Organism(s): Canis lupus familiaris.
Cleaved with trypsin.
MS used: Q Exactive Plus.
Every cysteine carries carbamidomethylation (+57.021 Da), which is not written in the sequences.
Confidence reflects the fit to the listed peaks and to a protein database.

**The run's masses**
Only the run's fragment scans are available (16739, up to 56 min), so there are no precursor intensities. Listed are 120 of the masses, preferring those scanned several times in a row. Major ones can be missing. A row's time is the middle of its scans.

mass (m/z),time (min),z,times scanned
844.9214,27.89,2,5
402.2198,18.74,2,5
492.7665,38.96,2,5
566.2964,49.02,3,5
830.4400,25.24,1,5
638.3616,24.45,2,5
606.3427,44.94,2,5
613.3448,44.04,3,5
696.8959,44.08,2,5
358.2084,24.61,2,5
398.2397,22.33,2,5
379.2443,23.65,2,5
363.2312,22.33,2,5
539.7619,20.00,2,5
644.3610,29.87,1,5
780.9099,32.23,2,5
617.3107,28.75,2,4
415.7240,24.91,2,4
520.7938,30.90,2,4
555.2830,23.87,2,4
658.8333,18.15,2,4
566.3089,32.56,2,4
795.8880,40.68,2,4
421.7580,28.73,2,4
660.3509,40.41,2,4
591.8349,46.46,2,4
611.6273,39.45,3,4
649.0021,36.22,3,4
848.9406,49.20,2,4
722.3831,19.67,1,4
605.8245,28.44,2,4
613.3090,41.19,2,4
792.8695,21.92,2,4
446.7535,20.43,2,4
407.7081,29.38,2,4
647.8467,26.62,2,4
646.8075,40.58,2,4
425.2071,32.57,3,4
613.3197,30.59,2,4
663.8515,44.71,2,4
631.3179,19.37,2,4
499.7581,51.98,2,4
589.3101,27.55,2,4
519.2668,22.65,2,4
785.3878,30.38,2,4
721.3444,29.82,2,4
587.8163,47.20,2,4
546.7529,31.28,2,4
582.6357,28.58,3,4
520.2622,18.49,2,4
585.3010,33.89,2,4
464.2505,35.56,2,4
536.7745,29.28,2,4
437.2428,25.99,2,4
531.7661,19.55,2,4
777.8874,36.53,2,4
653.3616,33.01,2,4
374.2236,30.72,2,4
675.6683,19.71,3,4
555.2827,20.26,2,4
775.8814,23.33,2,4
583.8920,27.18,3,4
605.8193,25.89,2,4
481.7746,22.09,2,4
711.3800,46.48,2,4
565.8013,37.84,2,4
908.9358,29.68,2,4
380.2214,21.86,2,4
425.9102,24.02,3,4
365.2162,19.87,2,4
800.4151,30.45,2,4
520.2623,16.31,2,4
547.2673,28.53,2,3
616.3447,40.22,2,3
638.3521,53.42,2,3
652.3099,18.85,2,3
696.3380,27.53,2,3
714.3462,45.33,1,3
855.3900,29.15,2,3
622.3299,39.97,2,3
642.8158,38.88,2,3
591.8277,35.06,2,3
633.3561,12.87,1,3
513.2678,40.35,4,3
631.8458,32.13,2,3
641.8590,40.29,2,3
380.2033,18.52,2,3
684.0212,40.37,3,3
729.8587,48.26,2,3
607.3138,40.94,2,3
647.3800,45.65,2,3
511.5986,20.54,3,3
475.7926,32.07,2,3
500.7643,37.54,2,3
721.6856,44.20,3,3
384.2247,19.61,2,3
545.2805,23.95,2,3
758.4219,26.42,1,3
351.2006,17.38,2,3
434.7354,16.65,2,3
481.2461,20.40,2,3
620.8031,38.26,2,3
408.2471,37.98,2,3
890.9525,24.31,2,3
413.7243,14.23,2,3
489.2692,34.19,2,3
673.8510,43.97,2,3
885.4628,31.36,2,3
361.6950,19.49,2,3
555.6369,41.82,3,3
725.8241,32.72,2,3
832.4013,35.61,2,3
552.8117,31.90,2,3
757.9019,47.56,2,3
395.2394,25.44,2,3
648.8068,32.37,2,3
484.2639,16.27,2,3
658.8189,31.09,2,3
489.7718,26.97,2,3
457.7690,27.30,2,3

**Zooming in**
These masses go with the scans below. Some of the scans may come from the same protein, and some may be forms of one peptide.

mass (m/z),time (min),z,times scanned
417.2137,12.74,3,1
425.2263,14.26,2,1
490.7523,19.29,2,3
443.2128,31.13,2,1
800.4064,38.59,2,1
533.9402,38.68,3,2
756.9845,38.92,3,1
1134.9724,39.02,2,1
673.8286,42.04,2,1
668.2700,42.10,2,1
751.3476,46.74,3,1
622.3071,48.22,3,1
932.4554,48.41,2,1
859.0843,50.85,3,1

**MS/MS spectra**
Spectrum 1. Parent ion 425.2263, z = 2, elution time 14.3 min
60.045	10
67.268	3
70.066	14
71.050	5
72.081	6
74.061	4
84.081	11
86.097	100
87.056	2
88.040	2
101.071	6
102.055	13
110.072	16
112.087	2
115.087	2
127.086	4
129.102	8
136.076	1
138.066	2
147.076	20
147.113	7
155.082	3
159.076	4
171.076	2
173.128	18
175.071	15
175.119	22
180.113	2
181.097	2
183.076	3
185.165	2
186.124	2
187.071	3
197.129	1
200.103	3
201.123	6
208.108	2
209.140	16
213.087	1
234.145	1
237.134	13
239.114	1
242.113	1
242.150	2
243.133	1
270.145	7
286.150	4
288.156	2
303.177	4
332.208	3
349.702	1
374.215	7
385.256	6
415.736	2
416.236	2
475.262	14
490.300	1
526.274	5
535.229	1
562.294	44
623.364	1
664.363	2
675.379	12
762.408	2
Assigned peaks:
* 175.119 = y1
* 303.177 = y2
* 374.215 = y3
* 475.262 = y4
* 562.294 = y5
* 675.379 = y6
* 762.408 = y7
* 175.071 = b2
* 288.156 = b3
* 286.150 = y2-NH3
* 270.145 = b3-H2O
* 60.045 = a1
* 147.076 = a2
* 173.128 = int(SL-CO)
* 200.103 = int(AQ)
* 201.123 = int(SL)
* 74.061 = imm(T)
* 86.097 = imm(L/I)
* 101.071 = imm(Q)
* 112.087 = imm(R-NH3)
Top hit: SSLSTAQR [secure, 99%]
From: Metalloproteinase inhibitor 1 (TIMP1, P81546)

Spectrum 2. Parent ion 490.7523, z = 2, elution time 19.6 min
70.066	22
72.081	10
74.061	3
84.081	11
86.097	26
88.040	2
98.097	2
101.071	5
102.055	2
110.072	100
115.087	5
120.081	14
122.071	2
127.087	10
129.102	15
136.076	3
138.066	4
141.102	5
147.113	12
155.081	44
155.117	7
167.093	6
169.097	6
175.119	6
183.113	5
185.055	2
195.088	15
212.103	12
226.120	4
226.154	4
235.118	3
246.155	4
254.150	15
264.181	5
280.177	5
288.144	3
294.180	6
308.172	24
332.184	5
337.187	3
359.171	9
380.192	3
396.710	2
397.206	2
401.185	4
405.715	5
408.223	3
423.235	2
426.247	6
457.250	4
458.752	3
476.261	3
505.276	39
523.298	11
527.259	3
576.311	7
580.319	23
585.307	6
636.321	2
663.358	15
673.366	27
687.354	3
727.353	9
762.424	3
Assigned peaks: no ion series assigned
Top hit: unassigned
A peptide near this m/z would explain some peaks: IGHPAPNFK [z=2] - y1 147.113, y2 294.180, b3 308.172, y3 408.223, b5 476.261, y4 505.276, y5 576.311, y6 673.366, b7 687.354

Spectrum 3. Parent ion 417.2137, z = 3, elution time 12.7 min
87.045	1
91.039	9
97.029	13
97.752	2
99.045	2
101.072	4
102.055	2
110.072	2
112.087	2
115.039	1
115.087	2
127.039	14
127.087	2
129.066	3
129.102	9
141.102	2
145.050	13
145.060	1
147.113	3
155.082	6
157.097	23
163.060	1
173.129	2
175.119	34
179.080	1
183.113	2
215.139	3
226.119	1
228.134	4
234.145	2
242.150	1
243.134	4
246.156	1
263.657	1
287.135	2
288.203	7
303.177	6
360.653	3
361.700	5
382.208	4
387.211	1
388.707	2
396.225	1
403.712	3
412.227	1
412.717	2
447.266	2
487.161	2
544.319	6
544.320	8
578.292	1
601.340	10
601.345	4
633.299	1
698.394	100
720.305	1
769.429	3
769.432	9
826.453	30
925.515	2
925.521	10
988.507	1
Assigned peaks: no ion series assigned
Top hit: not identified

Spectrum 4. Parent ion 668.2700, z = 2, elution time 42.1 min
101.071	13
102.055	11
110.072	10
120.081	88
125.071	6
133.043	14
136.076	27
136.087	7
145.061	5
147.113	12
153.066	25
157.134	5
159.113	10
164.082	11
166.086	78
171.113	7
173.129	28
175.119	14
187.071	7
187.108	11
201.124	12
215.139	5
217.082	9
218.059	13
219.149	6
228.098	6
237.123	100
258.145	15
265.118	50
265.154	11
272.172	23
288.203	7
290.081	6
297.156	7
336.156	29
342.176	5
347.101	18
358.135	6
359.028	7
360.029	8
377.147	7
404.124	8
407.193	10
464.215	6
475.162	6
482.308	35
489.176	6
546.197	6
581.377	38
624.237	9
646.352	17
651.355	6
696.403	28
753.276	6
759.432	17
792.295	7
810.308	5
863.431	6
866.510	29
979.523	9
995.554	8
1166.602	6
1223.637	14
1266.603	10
Assigned peaks:
* 166.086 = y1
* 265.154 = y2
* 265.118 = b2
* 336.156 = b3
* 407.193 = b4
* 464.215 = b5
* 624.237 = b6
* 810.308 = b8
* 792.295 = b8-H2O
* 237.123 = a2
* 173.129 = int(TV-CO)
* 187.071 = int(EG)
* 201.124 = int(TV)
* 218.059 = int(GC)
* 290.081 = int(CE)
* 347.101 = int(GCE)
* 404.124 = int(GCEG)
* 102.055 = imm(E)
* 120.081 = imm(F)
* 133.043 = imm(C(cam))
* 136.076 = imm(Y)
Top hit: TYAAGCEGCTVF [secure, 99%]
From: Metalloproteinase inhibitor 1 (TIMP1, P81546)

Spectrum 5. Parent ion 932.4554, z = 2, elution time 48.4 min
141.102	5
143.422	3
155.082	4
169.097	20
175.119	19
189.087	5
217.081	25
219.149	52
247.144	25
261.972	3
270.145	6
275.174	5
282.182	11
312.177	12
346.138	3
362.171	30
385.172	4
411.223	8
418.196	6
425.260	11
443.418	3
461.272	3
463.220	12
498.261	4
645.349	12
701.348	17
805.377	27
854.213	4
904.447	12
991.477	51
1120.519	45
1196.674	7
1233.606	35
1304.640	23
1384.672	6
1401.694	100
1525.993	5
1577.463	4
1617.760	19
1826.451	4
Assigned peaks:
* 175.119 = y1
* 312.177 = y2
* 425.260 = y3
* 645.349 = y5
* 805.377 = y6
* 904.447 = y7
* 991.477 = y8
* 1120.519 = y9
* 1233.606 = y10
* 1304.640 = y11
* 1401.694 = y12
* 701.348 = y12²⁺
* 1617.760 = y14
* 247.144 = b2
* 362.171 = b3
* 463.220 = b4
* 1384.672 = y12-NH3
* 219.149 = a2
* 141.102 = int(PA-CO)
* 169.097 = int(PA)
* 189.087 = int(DT-CO)
* 217.081 = int(DT)
* 270.145 = int(TPA)
* 282.182 = int(PAL)
* 385.172 = int(DTPA)
* 411.223 = int(PALE)
Top hit: FVDTPALESVCGYLHR [secure, 99%]
From: Metalloproteinase inhibitor 1 (TIMP1, P81546)

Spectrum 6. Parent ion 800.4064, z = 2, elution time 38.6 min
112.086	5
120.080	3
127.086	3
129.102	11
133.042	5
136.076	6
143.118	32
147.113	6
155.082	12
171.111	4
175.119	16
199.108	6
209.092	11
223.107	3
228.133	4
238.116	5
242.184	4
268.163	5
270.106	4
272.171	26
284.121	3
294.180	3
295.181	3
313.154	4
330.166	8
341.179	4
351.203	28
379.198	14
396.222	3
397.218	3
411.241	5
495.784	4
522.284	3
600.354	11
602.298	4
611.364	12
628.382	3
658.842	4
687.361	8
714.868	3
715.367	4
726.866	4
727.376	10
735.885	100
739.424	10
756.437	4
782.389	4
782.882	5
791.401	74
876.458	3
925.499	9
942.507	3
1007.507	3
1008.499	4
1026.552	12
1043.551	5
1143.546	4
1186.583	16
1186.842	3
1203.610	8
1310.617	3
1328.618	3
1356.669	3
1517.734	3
Assigned peaks:
* 175.119 = y1
* 272.171 = y2
* 628.382 = y5
* 756.437 = y6
* 942.507 = y7
* 1043.551 = y8
* 522.284 = y8²⁺
* 1203.610 = y9
* 602.298 = y9²⁺
* 658.842 = y10²⁺
* 687.361 = y11²⁺
* 735.885 = y12²⁺
* 284.121 = b3
* 1328.618 = b11
* 411.241 = y3-NH3
* 611.364 = y5-NH3
* 739.424 = y6-NH3
* 925.499 = y7-NH3
* 1026.552 = y8-NH3
* 1186.583 = y9-NH3
* 1356.669 = y11-NH3
* 726.866 = y12-H2O²⁺
* 727.376 = y12-NH3²⁺
* 209.092 = b2-H2O
* 379.198 = b4-H2O
* 1310.617 = b11-H2O
* 199.108 = a2
* 791.401 = parent-H2O²⁺
* 127.086 = int(PG-CO)
* 143.118 = int(GI-CO)
* 155.082 = int(PG)
* 171.111 = int(GI)
* 268.163 = int(PGI)
* 112.086 = imm(R-NH3)
* 133.042 = imm(C(cam))
Top hit: EPGICTWQSLRPR [secure, 99%]
From: Metalloproteinase inhibitor 1 (TIMP1, P81546)

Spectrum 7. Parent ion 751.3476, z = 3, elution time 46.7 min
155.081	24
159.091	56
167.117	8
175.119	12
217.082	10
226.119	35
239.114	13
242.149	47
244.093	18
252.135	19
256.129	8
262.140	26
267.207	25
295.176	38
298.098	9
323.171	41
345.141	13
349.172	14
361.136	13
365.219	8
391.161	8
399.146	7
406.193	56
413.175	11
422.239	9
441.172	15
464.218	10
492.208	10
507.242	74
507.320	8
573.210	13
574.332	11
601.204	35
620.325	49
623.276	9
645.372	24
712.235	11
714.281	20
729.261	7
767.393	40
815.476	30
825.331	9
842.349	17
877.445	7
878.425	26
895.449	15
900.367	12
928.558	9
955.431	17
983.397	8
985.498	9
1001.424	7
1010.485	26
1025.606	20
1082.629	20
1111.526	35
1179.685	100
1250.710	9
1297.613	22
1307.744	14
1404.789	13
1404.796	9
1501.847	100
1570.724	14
Assigned peaks:
* 262.140 = y2
* 349.172 = y3
* 406.193 = y4
* 507.242 = y5
* 620.325 = y6
* 767.393 = y7
* 895.449 = y8
* 1010.485 = y9
* 1111.526 = y10
* 1297.613 = y11
* 1570.724 = y13
* 242.149 = b2
* 842.349 = b7
* 955.431 = b8
* 877.445 = y8-H2O
* 878.425 = y8-NH3
* 345.141 = int(TDQ)
* 361.136 = int(TGSD)
* 391.161 = int(DQF)
* 399.146 = int(THC)
* 441.172 = int(SDTH)
* 492.208 = int(TDQF)
* 159.091 = imm(W)
Top hit: LQSDTHCLWTDQFLTGSDK [secure, 99%]
From: a variant or close relative of Metalloproteinase inhibitor 1 (TIMP1, P81546)

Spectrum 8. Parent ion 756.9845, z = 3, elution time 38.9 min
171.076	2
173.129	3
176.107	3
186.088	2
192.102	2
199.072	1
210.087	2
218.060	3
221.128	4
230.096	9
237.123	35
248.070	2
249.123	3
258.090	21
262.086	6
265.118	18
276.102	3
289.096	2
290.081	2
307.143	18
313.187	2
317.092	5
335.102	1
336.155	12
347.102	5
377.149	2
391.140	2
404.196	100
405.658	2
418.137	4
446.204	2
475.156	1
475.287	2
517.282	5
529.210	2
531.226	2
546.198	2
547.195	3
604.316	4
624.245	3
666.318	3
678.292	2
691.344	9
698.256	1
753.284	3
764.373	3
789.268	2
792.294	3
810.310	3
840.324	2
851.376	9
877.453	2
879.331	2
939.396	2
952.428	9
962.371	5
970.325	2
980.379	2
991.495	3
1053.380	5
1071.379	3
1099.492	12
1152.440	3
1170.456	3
Against scan 4, this peptide measures about 933.41 Da heavier. The peaks in common include that scan's b2, b3, b6 and b8. Shifted by that mass: that scan's y1 to 1099.492 (y9 here).
Assigned peaks:
* 307.143 = y2
* 404.196 = y3
* 517.282 = y4
* 604.316 = y5
* 691.344 = y6
* 851.376 = y7
* 952.428 = y8
* 1099.492 = y9
* 265.118 = b2
* 336.155 = b3
* 624.245 = b6
* 753.284 = b7
* 810.310 = b8
* 1071.379 = b10
* 1170.456 = b11
* 446.204 = b5-H2O
* 792.294 = b8-H2O
* 1053.380 = b10-H2O
* 1152.440 = b11-H2O
* 237.123 = a2
* 218.060 = int(GC)
* 221.128 = int(FT-CO)
* 230.096 = int(PC-CO)
* 248.070 = int(CS)
* 249.123 = int(FT)
* 258.090 = int(PC)
* 262.086 = int(CT)
* 289.096 = int(AGC)
* 290.081 = int(CE)
* 317.092 = int(CSS-H2O)
* 335.102 = int(CSS)
* 347.102 = int(GCE)
* 418.137 = int(AGCE)
Top hit: TYAAGCEGCTVFTCSSIPCK [secure, 99%]
From: Metalloproteinase inhibitor 1 (TIMP1, P81546)

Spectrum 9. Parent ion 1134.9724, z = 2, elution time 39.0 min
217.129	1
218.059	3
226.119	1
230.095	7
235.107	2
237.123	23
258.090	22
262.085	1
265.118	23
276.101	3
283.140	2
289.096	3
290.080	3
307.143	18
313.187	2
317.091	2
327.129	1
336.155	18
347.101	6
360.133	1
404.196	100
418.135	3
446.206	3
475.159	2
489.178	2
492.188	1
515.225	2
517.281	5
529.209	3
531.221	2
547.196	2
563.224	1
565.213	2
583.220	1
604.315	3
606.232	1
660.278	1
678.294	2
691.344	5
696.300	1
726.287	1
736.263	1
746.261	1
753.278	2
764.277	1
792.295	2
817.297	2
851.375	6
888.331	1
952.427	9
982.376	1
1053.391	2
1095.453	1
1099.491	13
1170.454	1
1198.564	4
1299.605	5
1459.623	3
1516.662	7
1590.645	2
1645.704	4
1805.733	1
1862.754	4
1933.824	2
Same neutral mass as scan 8, in a different charge state and at about the same time. Shared peaks include scan 8's y2, y3, y4, y5, y6, y7, y8 and y9.
Assigned peaks:
* 307.143 = y2
* 404.196 = y3
* 517.281 = y4
* 604.315 = y5
* 691.344 = y6
* 851.375 = y7
* 952.427 = y8
* 1099.491 = y9
* 1198.564 = y10
* 1299.605 = y11
* 1516.662 = y13
* 1645.704 = y14
* 1805.733 = y15
* 1862.754 = y16
* 265.118 = b2
* 336.155 = b3
* 1170.454 = b11
* 446.206 = b5-H2O
* 606.232 = b6-H2O
* 792.295 = b8-H2O
* 237.123 = a2
* 218.059 = int(GC)
* 230.095 = int(PC-CO)
* 235.107 = int(YA)
* 258.090 = int(PC)
* 262.085 = int(CT)
* 289.096 = int(AGC)
* 290.080 = int(CE)
* 347.101 = int(GCE)
* 360.133 = int(AAGC)
Top hit: TYAAGCEGCTVFTCSSIPCK [secure, 99%]
From: Metalloproteinase inhibitor 1 (TIMP1, P81546)

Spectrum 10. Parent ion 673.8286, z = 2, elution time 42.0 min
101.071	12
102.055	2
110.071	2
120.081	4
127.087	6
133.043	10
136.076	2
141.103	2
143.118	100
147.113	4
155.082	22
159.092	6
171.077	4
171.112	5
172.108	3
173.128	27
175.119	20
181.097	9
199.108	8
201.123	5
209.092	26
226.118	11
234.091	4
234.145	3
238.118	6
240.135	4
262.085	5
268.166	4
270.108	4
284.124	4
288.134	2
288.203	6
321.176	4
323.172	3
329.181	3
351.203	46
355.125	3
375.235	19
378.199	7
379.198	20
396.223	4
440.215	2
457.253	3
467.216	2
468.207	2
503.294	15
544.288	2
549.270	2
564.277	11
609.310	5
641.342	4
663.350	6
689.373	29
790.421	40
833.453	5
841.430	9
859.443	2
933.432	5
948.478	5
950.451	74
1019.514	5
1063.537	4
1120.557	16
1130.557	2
Compared with scan 6, this peptide measures about 253.16 Da lighter. Shared peaks include that scan's b3 and y1. Moved by the same mass, divided by the ion's charge: that scan's y5 to 375.235 (y3 here), y6 to 503.294 (y4 here), y9 to 950.451 (y7 here), y12²⁺ to 609.310 (y10²⁺ here).
Assigned peaks:
* 175.119 = y1
* 288.203 = y2
* 375.235 = y3
* 503.294 = y4
* 689.373 = y5
* 790.421 = y6
* 950.451 = y7
* 1063.537 = y8
* 1120.557 = y9
* 609.310 = y10²⁺
* 284.124 = b3
* 933.432 = y7-NH3
* 467.216 = y7-NH3²⁺
* 209.092 = b2-H2O
* 379.198 = b4-H2O
* 102.055 = a1
* 199.108 = a2
* 127.087 = int(PG-CO)
* 143.118 = int(GI-CO)
* 155.082 = int(PG)
* 171.112 = int(GI)
* 173.128 = int(SL-CO)
* 201.123 = int(SL)
* 234.091 = int(CT-CO)
* 262.085 = int(CT)
* 268.166 = int(PGI)
* 288.134 = int(TW)
* 329.181 = int(QSL)
* 101.071 = imm(Q)
* 133.043 = imm(C(cam))
* 159.092 = imm(W)
Top hit: EPGICTWQSLR [secure, 99%]
From: Metalloproteinase inhibitor 1 (TIMP1, P81546)

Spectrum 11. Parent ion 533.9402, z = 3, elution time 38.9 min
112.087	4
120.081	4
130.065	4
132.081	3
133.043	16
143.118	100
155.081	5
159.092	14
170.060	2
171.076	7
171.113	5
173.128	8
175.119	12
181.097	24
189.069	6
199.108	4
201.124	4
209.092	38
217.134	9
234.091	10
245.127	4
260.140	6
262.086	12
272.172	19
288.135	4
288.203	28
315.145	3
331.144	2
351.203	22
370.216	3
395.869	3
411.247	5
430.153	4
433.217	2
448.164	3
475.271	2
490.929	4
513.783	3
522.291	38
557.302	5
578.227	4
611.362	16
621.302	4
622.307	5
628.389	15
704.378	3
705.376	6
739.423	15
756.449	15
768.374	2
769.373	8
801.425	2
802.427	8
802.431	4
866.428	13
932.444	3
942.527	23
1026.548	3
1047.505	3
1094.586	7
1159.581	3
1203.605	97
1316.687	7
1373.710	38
Same neutral mass as scan 6, in a different charge state and at about the same time. Shared peaks include scan 6's y1, y2, y5, y6, y7, y8²⁺ and y9.
Assigned peaks:
* 175.119 = y1
* 272.172 = y2
* 628.389 = y5
* 756.449 = y6
* 942.527 = y7
* 522.291 = y8²⁺
* 1203.605 = y9
* 1316.687 = y10
* 1373.710 = y11
* 490.929 = y12³⁺
* 411.247 = y3-NH3
* 611.362 = y5-NH3
* 739.423 = y6-NH3
* 370.216 = y6-NH3²⁺
* 1026.548 = y8-NH3
* 209.092 = b2-H2O
* 199.108 = a2
* 143.118 = int(GI-CO)
* 155.081 = int(PG)
* 171.113 = int(GI)
* 173.128 = int(SL-CO)
* 201.124 = int(SL)
* 234.091 = int(CT-CO)
* 260.140 = int(TW-CO)
* 262.086 = int(CT)
* 288.135 = int(TW)
* 315.145 = int(WQ)
* 331.144 = int(GIC)
* 430.153 = int(CTW-H2O)
* 448.164 = int(CTW)
* 112.087 = imm(R-NH3)
* 133.043 = imm(C(cam))
* 159.092 = imm(W)
Top hit: EPGICTWQSLRPR [secure, 99%]
From: Metalloproteinase inhibitor 1 (TIMP1, P81546)

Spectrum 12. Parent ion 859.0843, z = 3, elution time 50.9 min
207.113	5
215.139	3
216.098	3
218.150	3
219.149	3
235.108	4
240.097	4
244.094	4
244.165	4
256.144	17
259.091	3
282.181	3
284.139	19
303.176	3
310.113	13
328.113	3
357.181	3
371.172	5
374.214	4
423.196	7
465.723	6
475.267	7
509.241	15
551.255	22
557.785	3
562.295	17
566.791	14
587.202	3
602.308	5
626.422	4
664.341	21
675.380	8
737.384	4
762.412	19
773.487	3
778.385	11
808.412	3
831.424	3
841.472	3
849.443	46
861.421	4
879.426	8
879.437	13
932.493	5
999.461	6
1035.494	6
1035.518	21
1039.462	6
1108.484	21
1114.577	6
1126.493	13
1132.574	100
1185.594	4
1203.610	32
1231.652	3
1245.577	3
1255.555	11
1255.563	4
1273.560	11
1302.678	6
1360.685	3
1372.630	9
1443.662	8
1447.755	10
Against scan 1, this peptide measures about 1725.79 Da heavier. The peaks in common include that scan's y2, y3, y4, y5, y6 and y7.
Assigned peaks:
* 303.176 = y2
* 374.214 = y3
* 475.267 = y4
* 562.295 = y5
* 675.380 = y6
* 762.412 = y7
* 849.443 = y8
* 1035.518 = y9
* 1132.574 = y10
* 566.791 = y10²⁺
* 1203.610 = y11
* 602.308 = y11²⁺
* 1302.678 = y12
* 310.113 = b3
* 423.196 = b4
* 551.255 = b5
* 664.341 = b6
* 778.385 = b7
* 879.437 = b8
* 1039.462 = b9
* 1126.493 = b10
* 1273.560 = b11
* 1372.630 = b12
* 1443.662 = b13
* 831.424 = y8-H2O
* 1114.577 = y10-H2O
* 557.785 = y10-H2O²⁺
* 1185.594 = y11-H2O
* 861.421 = b8-H2O
* 1108.484 = b10-H2O
* 1255.555 = b11-H2O
* 207.113 = int(SF-CO)
* 216.098 = int(NT)
* 235.108 = int(SF)
* 256.144 = int(PW-CO)
* 284.139 = int(PW)
* 371.172 = int(PWS)
Top hit: DGHLQINTCSFVAPWSSLSTAQR [secure, 99%]
From: Metalloproteinase inhibitor 1 (TIMP1, P81546)

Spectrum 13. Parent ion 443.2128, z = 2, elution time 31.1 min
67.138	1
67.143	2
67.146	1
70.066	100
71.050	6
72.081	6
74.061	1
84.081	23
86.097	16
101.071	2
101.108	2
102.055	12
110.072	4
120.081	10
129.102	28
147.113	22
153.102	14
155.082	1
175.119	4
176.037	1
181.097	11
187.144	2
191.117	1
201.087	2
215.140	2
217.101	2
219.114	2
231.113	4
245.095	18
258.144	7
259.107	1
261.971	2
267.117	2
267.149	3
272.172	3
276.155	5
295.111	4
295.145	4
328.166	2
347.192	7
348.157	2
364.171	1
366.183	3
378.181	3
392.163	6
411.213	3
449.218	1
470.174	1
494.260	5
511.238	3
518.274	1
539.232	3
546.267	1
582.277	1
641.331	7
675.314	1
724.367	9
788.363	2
Assigned peaks:
* 147.113 = y1
* 276.155 = y2
* 347.192 = y3
* 494.260 = y4
* 641.331 = y5
* 788.363 = y6
* 245.095 = b2
* 392.163 = b3
* 539.232 = b4
* 129.102 = y1-H2O
* 258.144 = y2-H2O
* 724.367 = y6-CH4SO
* 181.097 = b2-CH4SO
* 328.166 = b3-CH4SO
* 546.267 = b5-CH4SO
* 675.314 = b6-CH4SO
* 217.101 = a2
* 364.171 = a3
* 511.238 = a4
* 411.213 = parent-CH4SO²⁺
* 191.117 = int(FA-CO)
* 201.087 = int(AE)
* 219.114 = int(FA)
* 267.117 = int(M[Oxidation]F-CO)
* 267.149 = int(FF-CO)
* 295.111 = int(M[Oxidation]F)
* 295.145 = int(FF)
* 348.157 = int(FAE)
* 366.183 = int(FFA)
* 70.066 = imm(P)
* 84.081 = imm(K-NH3)
* 101.108 = imm(K)
* 102.055 = imm(E)
* 120.081 = imm(F)
Top hit: PM[Oxidation]FFAEK [secure, 98%]
From: Annexin (A0A8C0Q5K3)

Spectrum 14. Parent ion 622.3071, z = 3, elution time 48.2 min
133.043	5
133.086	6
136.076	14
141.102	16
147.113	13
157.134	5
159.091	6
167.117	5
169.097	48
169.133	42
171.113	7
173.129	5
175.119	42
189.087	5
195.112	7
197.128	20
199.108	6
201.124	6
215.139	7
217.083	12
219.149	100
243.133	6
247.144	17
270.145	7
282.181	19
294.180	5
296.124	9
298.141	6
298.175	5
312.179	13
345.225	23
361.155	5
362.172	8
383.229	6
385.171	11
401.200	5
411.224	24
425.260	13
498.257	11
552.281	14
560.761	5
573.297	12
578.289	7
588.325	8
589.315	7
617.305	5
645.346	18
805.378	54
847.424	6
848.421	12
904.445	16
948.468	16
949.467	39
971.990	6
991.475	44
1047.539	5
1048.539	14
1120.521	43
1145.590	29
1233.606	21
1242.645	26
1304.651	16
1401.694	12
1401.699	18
Assigned peaks:
* 175.119 = y1
* 312.179 = y2
* 425.260 = y3
* 588.325 = y4
* 645.346 = y5
* 805.378 = y6
* 904.445 = y7
* 991.475 = y8
* 1120.521 = y9
* 560.761 = y9²⁺
* 1233.606 = y10
* 617.305 = y10²⁺
* 1304.651 = y11
* 1401.694 = y12
* 247.144 = b2
* 362.172 = b3
* 219.149 = a2
* 141.102 = int(PA-CO)
* 169.097 = int(PA)
* 171.113 = int(TP-CO)
* 189.087 = int(DT-CO)
* 199.108 = int(TP)
* 215.139 = int(LE-CO)
* 217.083 = int(DT)
* 243.133 = int(LE)
* 270.145 = int(TPA)
* 282.181 = int(PAL)
* 383.229 = int(TPAL)
* 385.171 = int(DTPA)
* 401.200 = int(ALES)
* 411.224 = int(PALE)
* 498.257 = int(PALES)
* 133.043 = imm(C(cam))
* 136.076 = imm(Y)
Top hit: FVDTPALESVCGYLHR picked at isotope +1 [secure, 99%]
From: Metalloproteinase inhibitor 1 (TIMP1, P81546)

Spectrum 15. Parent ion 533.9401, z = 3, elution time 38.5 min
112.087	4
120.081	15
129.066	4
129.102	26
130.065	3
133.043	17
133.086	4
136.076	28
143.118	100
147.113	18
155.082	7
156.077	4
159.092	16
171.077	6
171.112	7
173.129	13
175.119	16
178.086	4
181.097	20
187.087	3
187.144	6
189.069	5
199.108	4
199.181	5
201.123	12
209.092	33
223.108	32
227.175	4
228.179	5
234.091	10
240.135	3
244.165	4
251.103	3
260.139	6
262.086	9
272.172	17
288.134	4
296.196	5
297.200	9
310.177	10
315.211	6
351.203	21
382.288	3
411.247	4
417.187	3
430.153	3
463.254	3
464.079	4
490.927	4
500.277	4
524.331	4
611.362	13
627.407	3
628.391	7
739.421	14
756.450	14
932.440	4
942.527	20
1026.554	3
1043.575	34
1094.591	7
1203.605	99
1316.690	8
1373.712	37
Same neutral mass as scan 6, at another charge and at about the same time. Shared peaks include scan 6's y1, y2, y5, y6, y7 and y9.
Assigned peaks:
* 175.119 = y1
* 272.172 = y2
* 628.391 = y5
* 756.450 = y6
* 942.527 = y7
* 1043.575 = y8
* 1203.605 = y9
* 1316.690 = y10
* 1373.712 = y11
* 490.927 = y12³⁺
* 411.247 = y3-NH3
* 524.331 = y4-NH3
* 611.362 = y5-NH3
* 739.421 = y6-NH3
* 463.254 = y7-NH3²⁺
* 1026.554 = y8-NH3
* 209.092 = b2-H2O
* 199.108 = a2
* 143.118 = int(GI-CO)
* 155.082 = int(PG)
* 171.112 = int(GI)
* 173.129 = int(SL-CO)
* 201.123 = int(SL)
* 234.091 = int(CT-CO)
* 260.139 = int(TW-CO)
* 262.086 = int(CT)
* 288.134 = int(TW)
* 112.087 = imm(R-NH3)
* 133.043 = imm(C(cam))
* 159.092 = imm(W)
Top hit: EPGICTWQSLRPR [secure, 99%]
From: Metalloproteinase inhibitor 1 (TIMP1, P81546)

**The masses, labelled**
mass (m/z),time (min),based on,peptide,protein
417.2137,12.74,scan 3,unknown,-
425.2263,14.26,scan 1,SSLSTAQR,TIMP1
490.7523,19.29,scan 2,unknown,-
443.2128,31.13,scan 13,PM[Oxidation]FFAEK,Annexin (A0A8C0Q5K3)
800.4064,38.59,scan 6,EPGICTWQSLRPR,TIMP1
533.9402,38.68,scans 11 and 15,EPGICTWQSLRPR,TIMP1
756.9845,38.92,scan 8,TYAAGCEGCTVFTCSSIPCK,TIMP1
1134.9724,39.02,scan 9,TYAAGCEGCTVFTCSSIPCK,TIMP1
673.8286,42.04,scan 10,EPGICTWQSLR,TIMP1
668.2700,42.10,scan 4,TYAAGCEGCTVF,TIMP1
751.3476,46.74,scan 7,LQSDTHCLWTDQFLTGSDK,a variant or close relative of TIMP1
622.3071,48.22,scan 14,FVDTPALESVCGYLHR picked at isotope +1,TIMP1
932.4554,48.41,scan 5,FVDTPALESVCGYLHR,TIMP1
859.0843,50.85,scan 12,DGHLQINTCSFVAPWSSLSTAQR,TIMP1

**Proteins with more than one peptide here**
- Scans 1, 4, 5, 6, 7, 8, 9, 10, 11, 12, 14 and 15: 8 peptides of Metalloproteinase inhibitor 1 (TIMP1, P81546) or of its close relatives.